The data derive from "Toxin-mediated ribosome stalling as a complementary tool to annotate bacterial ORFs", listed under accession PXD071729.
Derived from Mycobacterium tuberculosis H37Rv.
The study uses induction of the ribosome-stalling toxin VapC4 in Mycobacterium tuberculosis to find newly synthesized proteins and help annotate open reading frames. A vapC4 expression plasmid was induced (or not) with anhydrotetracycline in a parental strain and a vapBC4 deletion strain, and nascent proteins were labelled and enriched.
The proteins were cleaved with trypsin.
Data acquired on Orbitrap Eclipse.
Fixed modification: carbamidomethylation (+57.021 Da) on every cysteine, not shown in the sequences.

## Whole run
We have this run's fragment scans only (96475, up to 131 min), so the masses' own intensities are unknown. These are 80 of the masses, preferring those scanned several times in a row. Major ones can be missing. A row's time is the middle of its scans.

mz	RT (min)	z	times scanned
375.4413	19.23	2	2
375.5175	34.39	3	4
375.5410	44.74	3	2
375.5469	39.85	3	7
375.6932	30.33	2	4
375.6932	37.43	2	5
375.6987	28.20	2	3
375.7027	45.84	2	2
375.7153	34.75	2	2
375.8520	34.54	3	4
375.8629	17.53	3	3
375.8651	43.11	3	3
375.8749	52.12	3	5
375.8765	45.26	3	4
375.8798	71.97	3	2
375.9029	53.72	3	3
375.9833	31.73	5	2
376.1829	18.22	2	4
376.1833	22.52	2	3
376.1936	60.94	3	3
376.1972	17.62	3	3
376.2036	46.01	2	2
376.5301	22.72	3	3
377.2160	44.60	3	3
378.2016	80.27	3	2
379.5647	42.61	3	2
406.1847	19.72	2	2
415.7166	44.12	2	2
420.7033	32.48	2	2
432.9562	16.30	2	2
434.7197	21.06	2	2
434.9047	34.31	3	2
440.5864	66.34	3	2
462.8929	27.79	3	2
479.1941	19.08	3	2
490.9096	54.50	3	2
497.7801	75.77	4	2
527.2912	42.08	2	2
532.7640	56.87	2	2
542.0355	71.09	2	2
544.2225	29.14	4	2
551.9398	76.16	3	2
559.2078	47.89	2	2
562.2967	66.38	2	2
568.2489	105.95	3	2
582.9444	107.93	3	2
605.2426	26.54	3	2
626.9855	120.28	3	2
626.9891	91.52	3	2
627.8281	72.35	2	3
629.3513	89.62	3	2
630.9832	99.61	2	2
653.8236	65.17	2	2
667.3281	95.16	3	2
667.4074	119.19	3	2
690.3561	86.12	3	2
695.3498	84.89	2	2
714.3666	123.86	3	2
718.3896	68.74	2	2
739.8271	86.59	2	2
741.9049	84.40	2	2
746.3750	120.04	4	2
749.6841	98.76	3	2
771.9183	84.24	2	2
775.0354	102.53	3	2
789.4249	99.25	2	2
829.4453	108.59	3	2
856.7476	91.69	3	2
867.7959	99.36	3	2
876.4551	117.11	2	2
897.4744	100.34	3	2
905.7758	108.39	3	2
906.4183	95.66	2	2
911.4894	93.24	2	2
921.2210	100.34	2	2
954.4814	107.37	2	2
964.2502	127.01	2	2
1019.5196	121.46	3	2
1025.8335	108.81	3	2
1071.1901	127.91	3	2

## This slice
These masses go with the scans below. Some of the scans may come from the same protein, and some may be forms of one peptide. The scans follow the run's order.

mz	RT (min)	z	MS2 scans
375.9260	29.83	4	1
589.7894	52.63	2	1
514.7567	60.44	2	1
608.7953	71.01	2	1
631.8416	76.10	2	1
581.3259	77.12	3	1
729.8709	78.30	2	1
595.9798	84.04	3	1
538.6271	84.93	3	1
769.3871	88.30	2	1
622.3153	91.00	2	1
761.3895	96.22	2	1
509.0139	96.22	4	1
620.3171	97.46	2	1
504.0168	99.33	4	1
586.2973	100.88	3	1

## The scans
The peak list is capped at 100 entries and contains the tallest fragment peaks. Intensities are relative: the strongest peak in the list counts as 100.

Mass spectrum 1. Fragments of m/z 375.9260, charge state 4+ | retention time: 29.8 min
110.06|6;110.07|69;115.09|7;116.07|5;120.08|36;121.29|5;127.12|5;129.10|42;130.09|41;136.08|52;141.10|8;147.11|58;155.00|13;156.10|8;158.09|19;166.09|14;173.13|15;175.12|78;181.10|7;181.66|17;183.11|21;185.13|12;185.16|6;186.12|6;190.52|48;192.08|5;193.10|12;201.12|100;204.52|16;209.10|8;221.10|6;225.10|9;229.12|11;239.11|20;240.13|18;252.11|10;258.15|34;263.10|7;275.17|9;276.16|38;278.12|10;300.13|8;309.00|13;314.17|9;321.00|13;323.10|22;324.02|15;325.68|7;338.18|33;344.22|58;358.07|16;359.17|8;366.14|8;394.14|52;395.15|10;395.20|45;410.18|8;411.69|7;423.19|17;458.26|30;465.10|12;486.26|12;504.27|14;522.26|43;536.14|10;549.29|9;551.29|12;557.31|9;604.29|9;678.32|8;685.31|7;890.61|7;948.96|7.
Peptide call: SAHNFQHEGPGYR isolated at M+1 (prob. 99%)
Identified fragments: 175.12 [y1] | 338.18 [y2] | 395.20 [y3] | 678.32 [y6] | 410.18 [b4] | 685.31 [b6] | 411.69 [b7++] | 158.09 [y1-NH3] | 278.12 [b3-H2O] | 110.07 [H immonium] | 120.08 [F immonium] | 136.08 [Y immonium]

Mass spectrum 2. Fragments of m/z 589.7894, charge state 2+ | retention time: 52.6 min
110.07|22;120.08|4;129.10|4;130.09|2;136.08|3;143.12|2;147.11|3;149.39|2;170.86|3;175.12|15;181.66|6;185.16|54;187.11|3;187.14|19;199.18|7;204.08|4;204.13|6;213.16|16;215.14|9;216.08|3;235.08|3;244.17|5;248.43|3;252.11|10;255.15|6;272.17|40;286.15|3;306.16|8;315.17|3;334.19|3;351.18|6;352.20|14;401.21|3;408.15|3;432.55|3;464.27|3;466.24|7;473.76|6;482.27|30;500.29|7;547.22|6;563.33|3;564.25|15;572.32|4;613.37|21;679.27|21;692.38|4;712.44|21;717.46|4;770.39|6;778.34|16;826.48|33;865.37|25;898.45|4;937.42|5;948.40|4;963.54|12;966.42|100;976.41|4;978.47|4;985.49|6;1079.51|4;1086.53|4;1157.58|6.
Peptide call: VITSVDEEMR (prob. 99%)
Identified fragments: 175.12 [y1] | 306.16 [y2] | 564.25 [y4] | 679.27 [y5] | 778.34 [y6] | 865.37 [y7] | 966.42 [y8] | 1079.51 [y9] | 213.16 [b2] | 547.22 [y4-NH3] | 948.40 [y8-H2O] | 185.16 [a2] | 187.11 [internal SV] | 187.14 [internal IT-CO] | 215.14 [internal IT]

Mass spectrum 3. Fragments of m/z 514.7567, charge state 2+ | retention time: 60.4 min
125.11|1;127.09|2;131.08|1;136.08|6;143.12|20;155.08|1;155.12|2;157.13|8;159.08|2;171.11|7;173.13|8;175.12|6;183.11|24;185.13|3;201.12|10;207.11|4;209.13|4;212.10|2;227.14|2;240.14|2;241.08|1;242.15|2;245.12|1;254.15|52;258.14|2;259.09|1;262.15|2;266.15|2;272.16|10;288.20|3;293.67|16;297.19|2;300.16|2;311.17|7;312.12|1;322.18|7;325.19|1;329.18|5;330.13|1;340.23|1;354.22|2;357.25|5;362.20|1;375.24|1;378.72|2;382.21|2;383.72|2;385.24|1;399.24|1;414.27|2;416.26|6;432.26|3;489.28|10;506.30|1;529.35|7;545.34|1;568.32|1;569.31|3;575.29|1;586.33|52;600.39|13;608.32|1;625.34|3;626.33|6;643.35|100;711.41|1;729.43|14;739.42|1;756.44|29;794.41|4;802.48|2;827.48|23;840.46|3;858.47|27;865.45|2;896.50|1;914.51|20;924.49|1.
Peptide call: YAGFDISQK (prob. 90%)
Identified fragments: 362.20 [y3] | 794.41 [y7] | 865.45 [y8] | 258.14 [y2-NH3] | 207.11 [a2] | 136.08 [Y immonium]
Looks chimeric with: LSALGPGGLSR, charge 2, m/z 514.30; its peaks: 175.12 [y1] | 201.12 [b2] | 262.15 [y2] | 272.16 [b3] | 375.24 [y3] | 385.24 [b4] | 432.26 [y4] | 489.28 [y5] | 586.33 [y6] | 643.35 [y7] | 756.44 [y8] | 827.48 [y9] | 914.51 [y10]

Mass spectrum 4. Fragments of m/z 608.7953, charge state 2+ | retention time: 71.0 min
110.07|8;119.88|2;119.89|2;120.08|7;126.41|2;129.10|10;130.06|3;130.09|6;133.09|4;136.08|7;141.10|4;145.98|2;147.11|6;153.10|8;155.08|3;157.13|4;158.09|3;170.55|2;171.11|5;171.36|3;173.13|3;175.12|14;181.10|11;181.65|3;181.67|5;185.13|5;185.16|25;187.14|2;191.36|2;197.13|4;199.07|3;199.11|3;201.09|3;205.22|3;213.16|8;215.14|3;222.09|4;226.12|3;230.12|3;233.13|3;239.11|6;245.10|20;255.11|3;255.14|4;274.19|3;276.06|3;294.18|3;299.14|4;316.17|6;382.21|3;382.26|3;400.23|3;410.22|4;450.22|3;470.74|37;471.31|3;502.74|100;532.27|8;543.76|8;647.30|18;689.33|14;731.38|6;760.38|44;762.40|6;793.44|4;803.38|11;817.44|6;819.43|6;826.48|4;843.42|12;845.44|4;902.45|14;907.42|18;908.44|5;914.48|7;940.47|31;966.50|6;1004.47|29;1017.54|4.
Peptide call: no peptide assigned
Seems to contain ions of: VLPM(+15.99)LDEVER, charge 2, m/z 608.82; its peaks: 175.12 [y1] | 213.16 [b2] | 532.27 [y4] | 647.30 [y5] | 760.38 [y6] | 907.42 [y7] | 1004.47 [y8]

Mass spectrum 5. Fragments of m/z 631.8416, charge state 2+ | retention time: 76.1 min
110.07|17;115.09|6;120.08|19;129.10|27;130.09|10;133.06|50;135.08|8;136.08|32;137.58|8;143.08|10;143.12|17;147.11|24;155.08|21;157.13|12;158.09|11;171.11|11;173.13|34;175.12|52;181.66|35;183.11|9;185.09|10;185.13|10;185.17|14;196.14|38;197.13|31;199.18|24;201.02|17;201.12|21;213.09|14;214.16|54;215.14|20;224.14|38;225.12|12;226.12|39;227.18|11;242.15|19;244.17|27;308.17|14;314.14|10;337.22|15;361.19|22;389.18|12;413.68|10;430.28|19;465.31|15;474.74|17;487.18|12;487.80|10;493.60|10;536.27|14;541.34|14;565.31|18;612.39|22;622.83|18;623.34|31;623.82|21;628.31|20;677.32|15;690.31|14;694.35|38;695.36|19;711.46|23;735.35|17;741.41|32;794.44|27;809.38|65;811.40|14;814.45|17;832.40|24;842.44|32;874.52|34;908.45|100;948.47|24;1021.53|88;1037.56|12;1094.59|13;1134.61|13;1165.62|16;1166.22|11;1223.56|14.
Peptide call: QLIVDENLYR (prob. 99%)
Identified fragments: 175.12 [y1] | 565.31 [y4] | 694.35 [y5] | 809.38 [y6] | 908.45 [y7] | 1021.53 [y8] | 1134.61 [y9] | 242.15 [b2] | 158.09 [y1-NH3] | 677.32 [y5-NH3] | 224.14 [b2-H2O] | 225.12 [b2-NH3] | 337.22 [b3-H2O] | 214.16 [a2] | 622.83 [parent-H2O++] | 623.34 [parent-NH3++] | 136.08 [Y immonium]

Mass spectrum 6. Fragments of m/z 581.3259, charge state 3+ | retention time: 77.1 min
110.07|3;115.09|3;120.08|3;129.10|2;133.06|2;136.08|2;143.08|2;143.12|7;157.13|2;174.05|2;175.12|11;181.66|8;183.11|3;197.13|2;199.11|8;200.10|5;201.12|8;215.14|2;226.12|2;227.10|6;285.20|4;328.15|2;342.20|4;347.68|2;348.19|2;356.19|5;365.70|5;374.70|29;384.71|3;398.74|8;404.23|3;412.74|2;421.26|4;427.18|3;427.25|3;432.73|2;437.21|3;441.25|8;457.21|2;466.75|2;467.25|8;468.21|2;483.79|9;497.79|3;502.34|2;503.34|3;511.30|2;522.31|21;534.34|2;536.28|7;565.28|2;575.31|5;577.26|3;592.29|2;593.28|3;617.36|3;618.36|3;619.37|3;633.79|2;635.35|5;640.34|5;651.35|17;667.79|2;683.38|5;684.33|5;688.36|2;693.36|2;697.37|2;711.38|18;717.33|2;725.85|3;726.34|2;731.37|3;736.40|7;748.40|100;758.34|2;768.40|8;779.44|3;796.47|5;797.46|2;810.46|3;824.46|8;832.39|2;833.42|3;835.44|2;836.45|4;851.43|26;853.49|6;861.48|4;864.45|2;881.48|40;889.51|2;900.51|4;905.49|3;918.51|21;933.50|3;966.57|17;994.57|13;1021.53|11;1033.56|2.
Peptide call: KRPEEAIGLPETFVR (prob. 99%)
Identified fragments: 175.12 [y1] | 421.26 [y3] | 522.31 [y4] | 651.35 [y5] | 748.40 [y6] | 374.70 [y6++] | 861.48 [y7] | 918.51 [y8] | 511.30 [b4] | 640.34 [b5] | 711.38 [b6] | 356.19 [b6++] | 824.46 [b7] | 412.74 [b7++] | 881.48 [b8] | 441.25 [b8++] | 994.57 [b9] | 497.79 [b9++] | 404.23 [y3-NH3] | 731.37 [y6-NH3] | 365.70 [y6-H2O++] | 347.68 [b6-NH3++] | 864.45 [b8-NH3] | 432.73 [b8-NH3++] | 683.38 [a6] | 796.47 [a7] | 853.49 [a8] | 966.57 [a9] | 199.11 [internal PE-CO] | 227.10 [internal PE] | 328.15 [internal PET] | 348.19 [internal TFV] | 427.18 [internal PEEA] | 120.08 [F immonium]
Looks chimeric with: AAGIDTVVFDR, charge 2, m/z 582.31; its peaks: 143.08 [b2] | 200.10 [b3] | 437.21 [y3] | 536.28 [y4] | 635.35 [y5] | 736.40 [y6] | 851.43 [y7] | 1021.53 [y9]

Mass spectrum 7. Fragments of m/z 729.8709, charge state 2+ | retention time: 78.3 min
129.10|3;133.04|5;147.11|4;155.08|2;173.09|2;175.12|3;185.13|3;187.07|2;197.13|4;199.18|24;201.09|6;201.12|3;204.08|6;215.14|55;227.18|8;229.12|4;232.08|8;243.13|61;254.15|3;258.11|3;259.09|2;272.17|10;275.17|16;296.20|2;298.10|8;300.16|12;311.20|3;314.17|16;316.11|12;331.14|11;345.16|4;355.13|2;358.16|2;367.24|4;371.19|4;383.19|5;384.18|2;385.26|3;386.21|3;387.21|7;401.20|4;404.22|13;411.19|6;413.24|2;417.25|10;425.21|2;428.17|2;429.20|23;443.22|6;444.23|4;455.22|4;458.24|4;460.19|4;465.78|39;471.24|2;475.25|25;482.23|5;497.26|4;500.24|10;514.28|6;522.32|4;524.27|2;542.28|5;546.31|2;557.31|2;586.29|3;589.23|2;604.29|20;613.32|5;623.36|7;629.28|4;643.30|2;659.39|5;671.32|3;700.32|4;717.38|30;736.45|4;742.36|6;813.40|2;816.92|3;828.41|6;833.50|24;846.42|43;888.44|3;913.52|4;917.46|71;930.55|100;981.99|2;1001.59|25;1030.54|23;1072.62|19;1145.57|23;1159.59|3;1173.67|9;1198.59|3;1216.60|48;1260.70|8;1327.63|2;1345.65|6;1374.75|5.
Peptide call: LEADLAELEAEGAK (prob. 99%)
Identified fragments: 147.11 [y1] | 275.17 [y3] | 404.22 [y4] | 475.25 [y5] | 604.29 [y6] | 717.38 [y7] | 846.42 [y8] | 917.46 [y9] | 1030.54 [y10] | 1145.57 [y11] | 1216.60 [y12] | 1345.65 [y13] | 243.13 [b2] | 314.17 [b3] | 429.20 [b4] | 542.28 [b5] | 613.32 [b6] | 742.36 [b7] | 129.10 [y1-H2O] | 201.12 [y2-NH3] | 386.21 [y4-H2O] | 586.29 [y6-H2O] | 828.41 [y8-H2O] | 1198.59 [y12-H2O] | 1327.63 [y13-H2O] | 411.19 [b4-H2O] | 524.27 [b5-H2O] | 215.14 [a2] | 401.20 [a4] | 514.28 [a5] | 173.09 [internal EA-CO] | 185.13 [internal LA] | 187.07 [internal AD] | 201.09 [internal EA] | 229.12 [internal DL] | 258.11 [internal AEG] | 298.10 [internal EAD-H2O] | 300.16 [internal ADL] | 316.11 [internal EAD] | 371.19 [internal ADLA] | 443.22 [internal AELE]
Looks chimeric with: IICAVEENSTAAPPLTHIPR, charge 3, m/z 730.39; its peaks: 175.12 [y1] | 227.18 [b2] | 272.17 [y2] | 385.26 [y3] | 387.21 [b3] | 458.24 [b4] | 522.32 [y4] | 557.31 [b5] | 623.36 [y5] | 736.45 [y6] | 833.50 [y7] | 930.55 [y8] | 1001.59 [y9] | 1072.62 [y10] | 1173.67 [y11] | 1260.70 [y12] | 1374.75 [y13]

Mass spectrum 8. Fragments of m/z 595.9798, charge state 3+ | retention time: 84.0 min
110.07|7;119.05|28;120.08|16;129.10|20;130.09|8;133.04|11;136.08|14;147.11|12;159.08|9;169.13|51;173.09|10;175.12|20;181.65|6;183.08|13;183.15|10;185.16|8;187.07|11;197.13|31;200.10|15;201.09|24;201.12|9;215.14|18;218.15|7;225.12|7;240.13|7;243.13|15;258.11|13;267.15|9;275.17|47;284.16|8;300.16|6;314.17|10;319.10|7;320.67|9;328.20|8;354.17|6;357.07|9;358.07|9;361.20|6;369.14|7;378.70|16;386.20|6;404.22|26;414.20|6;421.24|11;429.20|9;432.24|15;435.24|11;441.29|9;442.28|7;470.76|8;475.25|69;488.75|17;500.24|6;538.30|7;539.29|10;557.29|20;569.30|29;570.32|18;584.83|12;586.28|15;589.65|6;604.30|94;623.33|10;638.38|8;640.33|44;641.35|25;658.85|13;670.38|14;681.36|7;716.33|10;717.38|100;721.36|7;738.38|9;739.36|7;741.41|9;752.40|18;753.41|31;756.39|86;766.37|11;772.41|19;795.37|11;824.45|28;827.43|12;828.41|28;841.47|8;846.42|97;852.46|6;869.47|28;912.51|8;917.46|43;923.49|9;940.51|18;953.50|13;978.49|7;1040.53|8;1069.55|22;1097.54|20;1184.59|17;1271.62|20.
Against scan 7, the neutral mass is about 327.19 Da heavier. Shared peaks include that scan's y1, y3, y4, y5, y6, y7, y8 and y9. Shifted by that mass: scan 7's b2 to 570.32 (b5 here), b3 to 641.35 (b6 here), b4 to 756.39 (b7 here), b5 to 869.47 (b8 here), b6 to 940.51 (b9 here).
Peptide call: AQKLEADLAELEAEGAK (prob. 99%)
Identified fragments: 147.11 [y1] | 218.15 [y2] | 275.17 [y3] | 404.22 [y4] | 475.25 [y5] | 604.30 [y6] | 717.38 [y7] | 846.42 [y8] | 917.46 [y9] | 200.10 [b2] | 328.20 [b3] | 441.29 [b4] | 570.32 [b5] | 641.35 [b6] | 756.39 [b7] | 378.70 [b7++] | 869.47 [b8] | 435.24 [b8++] | 940.51 [b9] | 470.76 [b9++] | 1069.55 [b10] | 129.10 [y1-H2O] | 130.09 [y1-NH3] | 201.12 [y2-NH3] | 386.20 [y4-H2O] | 586.28 [y6-H2O] | 828.41 [y8-H2O] | 721.36 [y14-NH3++] | 183.08 [b2-NH3] | 738.38 [b7-H2O] | 739.36 [b7-NH3] | 852.46 [b8-NH3] | 923.49 [b9-NH3] | 841.47 [a8] | 159.08 [internal AD-CO] | 173.09 [internal EA-CO] | 187.07 [internal AD] | 201.09 [internal EA] | 215.14 [internal LE-CO] | 225.12 [internal LE-H2O] | 243.13 [internal LE] | 258.11 [internal AEG] | 300.16 [internal ADL] | 314.17 [internal LEA]

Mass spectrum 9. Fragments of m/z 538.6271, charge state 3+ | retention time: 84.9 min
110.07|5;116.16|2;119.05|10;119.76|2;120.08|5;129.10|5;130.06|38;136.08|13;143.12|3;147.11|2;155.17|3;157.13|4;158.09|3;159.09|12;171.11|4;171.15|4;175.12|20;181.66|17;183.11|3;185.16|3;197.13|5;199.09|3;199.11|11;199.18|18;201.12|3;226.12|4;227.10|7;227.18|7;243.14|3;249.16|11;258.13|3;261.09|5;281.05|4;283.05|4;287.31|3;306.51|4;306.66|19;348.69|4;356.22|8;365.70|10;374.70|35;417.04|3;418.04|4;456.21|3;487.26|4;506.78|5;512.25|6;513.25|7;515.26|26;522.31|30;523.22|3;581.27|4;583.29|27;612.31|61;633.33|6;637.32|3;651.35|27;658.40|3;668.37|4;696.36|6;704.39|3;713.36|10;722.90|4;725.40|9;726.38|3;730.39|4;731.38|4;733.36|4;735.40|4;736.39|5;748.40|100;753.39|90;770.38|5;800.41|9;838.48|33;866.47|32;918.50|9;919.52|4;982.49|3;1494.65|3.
Relative to scan 6, the neutral mass is about 128.10 Da lighter. Recurring here: scan 6's y1, y4, y5, y6, y6++ and y8. Shifted by that mass, divided by the ion's charge: that scan's b5 to 512.25 (b4 here), b6 to 583.29 (b5 here), b7 to 696.36 (b6 here), b7++ to 348.69 (b6++ here), b8 to 753.39 (b7 here).
Peptide call: RPEEAIGLPETFVR (prob. 99%)
Identified fragments: 175.12 [y1] | 522.31 [y4] | 651.35 [y5] | 748.40 [y6] | 374.70 [y6++] | 918.50 [y8] | 512.25 [b4] | 583.29 [b5] | 696.36 [b6] | 348.69 [b6++] | 753.39 [b7] | 866.47 [b8] | 158.09 [y1-NH3] | 633.33 [y5-H2O] | 730.39 [y6-H2O] | 731.38 [y6-NH3] | 365.70 [y6-H2O++] | 725.40 [a7] | 838.48 [a8] | 143.12 [internal IG-CO] | 171.11 [internal IG] | 199.11 [internal PE-CO] | 227.10 [internal PE] | 120.08 [F immonium]

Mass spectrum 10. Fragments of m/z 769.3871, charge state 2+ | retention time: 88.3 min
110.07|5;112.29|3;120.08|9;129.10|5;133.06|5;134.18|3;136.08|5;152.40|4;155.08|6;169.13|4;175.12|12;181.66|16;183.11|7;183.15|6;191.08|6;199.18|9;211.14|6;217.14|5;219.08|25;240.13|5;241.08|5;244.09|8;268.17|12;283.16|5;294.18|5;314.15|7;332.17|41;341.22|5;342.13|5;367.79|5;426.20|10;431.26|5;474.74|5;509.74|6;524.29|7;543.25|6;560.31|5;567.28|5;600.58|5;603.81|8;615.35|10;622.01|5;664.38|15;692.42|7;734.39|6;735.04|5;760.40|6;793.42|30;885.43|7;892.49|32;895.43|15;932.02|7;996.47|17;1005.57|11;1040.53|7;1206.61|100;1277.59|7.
Peptide call: M(+15.99)ALPLTGYLNSEGR (prob. 90%)
Identified fragments: 175.12 [y1] | 895.43 [y8] | 996.47 [y9] | 1206.61 [y11] | 603.81 [y11++] | 219.08 [b2] | 332.17 [b3] | 155.08 [b2-CH4SO] | 268.17 [b3-CH4SO] | 314.15 [b3-H2O] | 524.29 [b5-H2O] | 191.08 [a2] | 183.15 [internal LP-CO] | 211.14 [internal LP] | 136.08 [Y immonium]

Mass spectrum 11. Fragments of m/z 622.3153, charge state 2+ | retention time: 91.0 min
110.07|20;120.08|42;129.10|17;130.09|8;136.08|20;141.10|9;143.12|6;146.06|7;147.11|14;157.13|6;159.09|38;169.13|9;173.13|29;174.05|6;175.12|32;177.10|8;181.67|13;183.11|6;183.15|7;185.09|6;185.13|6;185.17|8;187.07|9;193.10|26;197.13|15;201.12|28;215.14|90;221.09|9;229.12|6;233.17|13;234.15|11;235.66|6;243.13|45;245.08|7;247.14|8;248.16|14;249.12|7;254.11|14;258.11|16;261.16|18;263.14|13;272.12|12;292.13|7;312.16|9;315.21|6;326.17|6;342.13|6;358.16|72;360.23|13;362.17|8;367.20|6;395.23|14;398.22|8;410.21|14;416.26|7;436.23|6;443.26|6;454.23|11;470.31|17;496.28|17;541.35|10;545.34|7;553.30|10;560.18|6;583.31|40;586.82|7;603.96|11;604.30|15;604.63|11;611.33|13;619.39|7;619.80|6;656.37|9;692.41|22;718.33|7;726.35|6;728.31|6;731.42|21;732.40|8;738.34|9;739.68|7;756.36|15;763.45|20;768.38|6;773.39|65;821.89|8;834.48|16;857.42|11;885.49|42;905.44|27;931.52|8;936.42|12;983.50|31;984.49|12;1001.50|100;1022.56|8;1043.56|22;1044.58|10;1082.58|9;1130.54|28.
Peptide call: LEDIW(+3.99)STFTK (prob. 90%)
Identified fragments: 147.11 [y1] | 248.16 [y2] | 395.23 [y3] | 496.28 [y4] | 583.31 [y5] | 773.39 [y6] | 1001.50 [y8] | 1130.54 [y9] | 243.13 [b2] | 358.16 [b3] | 129.10 [y1-H2O] | 130.09 [y1-NH3] | 756.36 [y6-NH3] | 215.14 [a2] | 120.08 [F immonium] | 159.09 [W immonium]

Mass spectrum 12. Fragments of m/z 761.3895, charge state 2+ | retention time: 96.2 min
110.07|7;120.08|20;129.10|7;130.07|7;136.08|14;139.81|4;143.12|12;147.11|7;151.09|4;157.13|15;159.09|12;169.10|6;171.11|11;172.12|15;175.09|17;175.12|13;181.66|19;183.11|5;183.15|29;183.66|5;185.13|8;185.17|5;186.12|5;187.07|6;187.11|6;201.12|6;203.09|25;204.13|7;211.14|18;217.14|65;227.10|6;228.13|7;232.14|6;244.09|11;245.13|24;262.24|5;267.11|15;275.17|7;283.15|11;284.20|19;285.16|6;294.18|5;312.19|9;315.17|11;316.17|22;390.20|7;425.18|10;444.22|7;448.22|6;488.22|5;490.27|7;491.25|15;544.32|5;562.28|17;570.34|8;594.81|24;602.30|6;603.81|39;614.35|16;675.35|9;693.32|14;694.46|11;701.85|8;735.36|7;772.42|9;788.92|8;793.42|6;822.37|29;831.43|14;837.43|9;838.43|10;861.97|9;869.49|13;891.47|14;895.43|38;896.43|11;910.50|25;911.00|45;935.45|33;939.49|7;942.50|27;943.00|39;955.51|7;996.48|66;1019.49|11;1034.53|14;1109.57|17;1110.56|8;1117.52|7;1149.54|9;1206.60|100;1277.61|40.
Relative to scan 10, the neutral mass is about 16.00 Da lighter. Shared peaks include scan 10's y1, y8, y9, y11 and y11++. Moved by the same mass: scan 10's b2 to 203.09, b3 to 316.17.
Peptide call: MALPLTGYLNSEGR (prob. 99%)
Identified fragments: 175.12 [y1] | 232.14 [y2] | 448.22 [y4] | 675.35 [y6] | 895.43 [y8] | 996.48 [y9] | 1109.57 [y10] | 1206.60 [y11] | 603.81 [y11++] | 203.09 [b2] | 316.17 [b3] | 594.81 [y11-H2O++] | 175.09 [a2] | 294.18 [internal PLT-H2O] | 312.19 [internal PLT] | 315.17 [internal LNS] | 136.08 [Y immonium]
Looks chimeric with: MLAGDVIEMATGEGK, charge 2, m/z 761.37; its peaks: 147.11 [y1] | 204.13 [y2] | 245.13 [b2] | 390.20 [y4] | 488.22 [b5] | 491.25 [y5] | 822.37 [y8] | 935.45 [y9] | 1034.53 [y10] | 1277.61 [y13]

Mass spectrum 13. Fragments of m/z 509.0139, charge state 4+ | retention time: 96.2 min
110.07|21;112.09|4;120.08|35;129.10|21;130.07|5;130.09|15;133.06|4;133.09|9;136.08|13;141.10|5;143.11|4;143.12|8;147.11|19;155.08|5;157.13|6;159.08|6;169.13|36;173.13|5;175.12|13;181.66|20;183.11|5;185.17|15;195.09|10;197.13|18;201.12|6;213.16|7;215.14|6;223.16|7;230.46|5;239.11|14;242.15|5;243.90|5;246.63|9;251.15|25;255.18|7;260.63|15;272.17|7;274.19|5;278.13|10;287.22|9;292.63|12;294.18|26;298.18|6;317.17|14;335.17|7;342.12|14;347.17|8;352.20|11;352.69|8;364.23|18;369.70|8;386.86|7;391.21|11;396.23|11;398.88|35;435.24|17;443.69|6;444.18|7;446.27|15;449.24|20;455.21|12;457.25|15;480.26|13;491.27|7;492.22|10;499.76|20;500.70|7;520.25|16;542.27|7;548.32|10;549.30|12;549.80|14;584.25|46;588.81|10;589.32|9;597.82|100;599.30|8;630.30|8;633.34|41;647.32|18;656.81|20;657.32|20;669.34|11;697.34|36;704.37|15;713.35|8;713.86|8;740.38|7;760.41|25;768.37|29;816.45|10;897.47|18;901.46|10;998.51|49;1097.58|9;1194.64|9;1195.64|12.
Peptide call: M(+15.99)GHIELAAPVTHIW(+3.99)YFK (prob. 90%)
Identified fragments: 147.11 [y1] | 294.18 [y2] | 457.25 [y3] | 647.32 [y4] | 760.41 [y5] | 897.47 [y6] | 449.24 [y6++] | 998.51 [y7] | 499.76 [y7++] | 1097.58 [y8] | 549.30 [y8++] | 1194.64 [y9] | 597.82 [y9++] | 398.88 [y9+++] | 633.34 [y10++] | 342.12 [b3] | 455.21 [b4] | 584.25 [b5] | 292.63 [b5++] | 697.34 [b6] | 768.37 [b7] | 129.10 [y1-H2O] | 130.09 [y1-NH3] | 630.30 [y4-NH3] | 588.81 [y9-H2O++] | 278.13 [b3-CH4SO] | 391.21 [b4-CH4SO] | 520.25 [b5-CH4SO] | 704.37 [b7-CH4SO] | 669.34 [a6] | 740.38 [a7] | 169.13 [internal PV-CO] | 173.13 [internal VT-CO] | 183.11 [internal VT-H2O] | 195.09 [internal GH] | 197.13 [internal PV] | 201.12 [internal VT] | 223.16 [internal HI-CO] | 239.11 [internal TH] | 251.15 [internal HI] | 298.18 [internal PVT] | 352.20 [internal THI] | 435.24 [internal PVTH] | 542.27 [internal THIW(+3.99)] | 548.32 [internal PVTHI] | 110.07 [H immonium] | 120.08 [F immonium] | 136.08 [Y immonium] | 1195.64 [y9 M+1]

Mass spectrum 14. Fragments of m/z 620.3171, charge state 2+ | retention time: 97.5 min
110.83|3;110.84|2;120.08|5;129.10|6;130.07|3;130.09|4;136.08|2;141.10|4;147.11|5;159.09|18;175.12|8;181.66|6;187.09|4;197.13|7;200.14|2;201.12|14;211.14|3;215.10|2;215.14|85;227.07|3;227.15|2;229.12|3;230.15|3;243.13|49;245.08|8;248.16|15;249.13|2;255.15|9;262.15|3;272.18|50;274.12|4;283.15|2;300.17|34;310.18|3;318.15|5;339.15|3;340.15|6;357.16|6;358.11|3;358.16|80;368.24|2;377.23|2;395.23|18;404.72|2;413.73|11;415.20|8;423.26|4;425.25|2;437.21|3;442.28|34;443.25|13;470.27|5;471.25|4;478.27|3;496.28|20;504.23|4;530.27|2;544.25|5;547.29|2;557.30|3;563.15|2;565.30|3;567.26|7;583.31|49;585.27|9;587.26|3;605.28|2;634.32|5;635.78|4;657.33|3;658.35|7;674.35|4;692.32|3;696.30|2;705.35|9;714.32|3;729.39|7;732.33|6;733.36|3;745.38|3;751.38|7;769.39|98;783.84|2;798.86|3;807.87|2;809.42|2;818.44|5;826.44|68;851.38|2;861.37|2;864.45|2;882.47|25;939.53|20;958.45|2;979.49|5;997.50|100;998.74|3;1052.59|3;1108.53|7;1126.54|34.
Relative to scan 11, this peptide measures about 4.00 Da lighter. Recurring here: that scan's b2, b3, y1, y2, y3, y4 and y5. Shifted by that mass: scan 11's y6 to 769.39, y8 to 997.50, y9 to 1126.54.
Peptide call: LEDIWSTFTK (prob. 99%)
Identified fragments: 147.11 [y1] | 248.16 [y2] | 395.23 [y3] | 496.28 [y4] | 583.31 [y5] | 769.39 [y6] | 882.47 [y7] | 997.50 [y8] | 1126.54 [y9] | 243.13 [b2] | 358.16 [b3] | 471.25 [b4] | 657.33 [b5] | 129.10 [y1-H2O] | 130.09 [y1-NH3] | 230.15 [y2-H2O] | 478.27 [y4-H2O] | 565.30 [y5-H2O] | 751.38 [y6-H2O] | 979.49 [y8-H2O] | 1108.53 [y9-H2O] | 340.15 [b3-H2O] | 215.14 [a2] | 443.25 [a4] | 201.12 [internal DI-CO] | 227.07 [internal ED-H2O] | 229.12 [internal DI] | 245.08 [internal ED] | 249.13 [internal TF] | 274.12 [internal WS] | 415.20 [internal DIW] | 437.21 [internal STFT] | 120.08 [F immonium] | 159.09 [W immonium]
Looks chimeric with: WILPATDPLGR, charge 2, m/z 619.85; its peaks: 175.12 [y1] | 300.17 [b2] | 442.28 [y4] | 658.35 [y6] | 729.39 [y7] | 826.44 [y8] | 939.53 [y9]

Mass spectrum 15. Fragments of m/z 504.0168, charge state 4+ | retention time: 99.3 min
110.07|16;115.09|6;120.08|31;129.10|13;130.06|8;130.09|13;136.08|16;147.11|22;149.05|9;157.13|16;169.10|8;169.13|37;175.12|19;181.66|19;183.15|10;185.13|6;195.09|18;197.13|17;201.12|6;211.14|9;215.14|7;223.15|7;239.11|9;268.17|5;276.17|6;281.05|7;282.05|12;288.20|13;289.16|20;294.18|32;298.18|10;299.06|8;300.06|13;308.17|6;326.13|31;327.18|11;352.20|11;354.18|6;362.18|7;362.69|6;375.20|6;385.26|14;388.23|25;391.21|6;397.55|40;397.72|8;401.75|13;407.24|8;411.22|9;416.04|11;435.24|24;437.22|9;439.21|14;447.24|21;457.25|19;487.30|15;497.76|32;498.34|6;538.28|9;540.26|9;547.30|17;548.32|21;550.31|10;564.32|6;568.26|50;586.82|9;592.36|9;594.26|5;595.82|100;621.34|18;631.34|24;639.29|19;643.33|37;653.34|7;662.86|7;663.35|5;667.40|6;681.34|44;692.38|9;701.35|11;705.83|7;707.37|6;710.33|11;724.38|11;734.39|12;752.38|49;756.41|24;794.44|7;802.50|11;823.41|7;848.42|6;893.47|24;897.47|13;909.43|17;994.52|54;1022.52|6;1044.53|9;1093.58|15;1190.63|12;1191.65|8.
Relative to scan 13, this peptide measures about 19.99 Da lighter. Recurring here: that scan's y1, y2 and y3.
Peptide call: MGHIELAAPVTHIWYFK (prob. 99%)
Identified fragments: 147.11 [y1] | 294.18 [y2] | 457.25 [y3] | 643.33 [y4] | 756.41 [y5] | 893.47 [y6] | 447.24 [y6++] | 994.52 [y7] | 497.76 [y7++] | 1093.58 [y8] | 547.30 [y8++] | 1190.63 [y9] | 595.82 [y9++] | 397.55 [y9+++] | 631.34 [y10++] | 326.13 [b3] | 439.21 [b4] | 568.26 [b5] | 681.34 [b6] | 752.38 [b7] | 823.41 [b8] | 129.10 [y1-H2O] | 130.09 [y1-NH3] | 276.17 [y2-H2O] | 586.82 [y9-H2O++] | 411.22 [a4] | 540.26 [a5] | 653.34 [a6] | 724.38 [a7] | 157.13 [internal LA-CO] | 169.10 [internal AP] | 169.13 [internal PV-CO] | 185.13 [internal LA] | 195.09 [internal GH] | 197.13 [internal PV] | 201.12 [internal VT] | 239.11 [internal TH] | 268.17 [internal APV] | 298.18 [internal PVT] | 308.17 [internal GHI] | 352.20 [internal THI] | 435.24 [internal PVTH] | 437.22 [internal GHIE] | 548.32 [internal PVTHI] | 110.07 [H immonium] | 120.08 [F immonium] | 136.08 [Y immonium]

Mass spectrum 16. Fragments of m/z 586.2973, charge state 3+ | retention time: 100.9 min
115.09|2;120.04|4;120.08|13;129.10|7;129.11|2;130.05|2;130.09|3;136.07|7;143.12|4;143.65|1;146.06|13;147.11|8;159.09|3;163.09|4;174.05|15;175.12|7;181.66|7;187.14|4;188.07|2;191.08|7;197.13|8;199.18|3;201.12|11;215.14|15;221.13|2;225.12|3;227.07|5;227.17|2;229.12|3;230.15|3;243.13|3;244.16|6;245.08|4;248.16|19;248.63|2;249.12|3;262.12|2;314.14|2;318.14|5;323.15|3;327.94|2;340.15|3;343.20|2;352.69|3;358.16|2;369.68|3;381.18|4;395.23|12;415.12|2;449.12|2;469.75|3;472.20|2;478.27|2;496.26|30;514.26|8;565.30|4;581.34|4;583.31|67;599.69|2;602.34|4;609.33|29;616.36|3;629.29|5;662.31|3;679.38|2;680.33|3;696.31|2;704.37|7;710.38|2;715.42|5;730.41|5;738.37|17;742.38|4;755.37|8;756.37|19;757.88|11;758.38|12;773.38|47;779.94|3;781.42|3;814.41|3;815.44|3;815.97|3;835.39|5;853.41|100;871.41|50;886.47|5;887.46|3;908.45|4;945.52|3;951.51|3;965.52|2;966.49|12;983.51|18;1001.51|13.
Compared with scan 11, this peptide measures about 513.25 Da heavier. Recurring here: scan 11's y1, y2, y3, y5 and y6. Moved by the same mass: that scan's b3 to 871.41 (b7 here).
Peptide call: ELDRLEDIW(+3.99)STFTK (prob. 90%)
Identified fragments: 147.11 [y1] | 248.16 [y2] | 395.23 [y3] | 583.31 [y5] | 773.38 [y6] | 886.47 [y7] | 757.88 [y12++] | 814.41 [y13++] | 243.13 [b2] | 358.16 [b3] | 514.26 [b4] | 871.41 [b7] | 755.37 [b12++] | 129.10 [y1-H2O] | 130.09 [y1-NH3] | 230.15 [y2-H2O] | 478.27 [y4-H2O] | 565.30 [y5-H2O] | 756.37 [y6-NH3] | 225.12 [b2-H2O] | 340.15 [b3-H2O] | 496.26 [b4-H2O] | 248.63 [b4-H2O++] | 249.12 [b4-NH3++] | 609.33 [b5-H2O] | 738.37 [b6-H2O] | 853.41 [b7-H2O] | 966.49 [b8-H2O] | 215.14 [a2] | 201.12 [internal LD-CO] | 227.07 [internal ED-H2O] | 229.12 [internal LD] | 245.08 [internal ED] | 120.08 [F immonium] | 159.09 [W immonium] | 758.38 [y12++ M+1]

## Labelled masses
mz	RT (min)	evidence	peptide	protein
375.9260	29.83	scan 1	SAHNFQHEGPGYR isolated at M+1	Rv1498c (or a close relative)
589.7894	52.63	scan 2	VITSVDEEMR	rpoC
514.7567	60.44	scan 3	YAGFDISQK	Rv1498c (or a close relative)
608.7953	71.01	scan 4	unknown	-
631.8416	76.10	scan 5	QLIVDENLYR	rpoC
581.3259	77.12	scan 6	KRPEEAIGLPETFVR	Rv1498c (or a close relative)
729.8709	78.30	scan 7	LEADLAELEAEGAK	rpoC
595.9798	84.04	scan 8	AQKLEADLAELEAEGAK	rpoC
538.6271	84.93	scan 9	RPEEAIGLPETFVR	Rv1498c (or a close relative)
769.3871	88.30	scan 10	M(+15.99)ALPLTGYLNSEGR	Rv1498c (or a close relative)
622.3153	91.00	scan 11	LEDIW(+3.99)STFTK	rpoC
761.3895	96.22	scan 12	MALPLTGYLNSEGR	Rv1498c (or a close relative)
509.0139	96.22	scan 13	M(+15.99)GHIELAAPVTHIW(+3.99)YFK	rpoC
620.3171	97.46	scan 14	LEDIWSTFTK	rpoC
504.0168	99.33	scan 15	MGHIELAAPVTHIWYFK	rpoC
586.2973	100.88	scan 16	ELDRLEDIW(+3.99)STFTK	rpoC

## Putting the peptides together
- Scans 1, 3, 6, 9, 10 and 12: 5 peptides of Uncharacterised methyltransferase Rv1498c (Rv1498c, P9WLW9). These scans cover residues 75-97, 199-211 and 216-230 of its 269 residues. Each could also come from a close relative.
- Scans 2, 5, 7, 8, 11, 13, 14, 15 and 16: 7 peptides of DNA-directed RNA polymerase subunit beta' (rpoC, P9WGY7). These scans cover residues 92-108, 135-144, 174-190, 215-228 and 233-242 of its 1316 residues.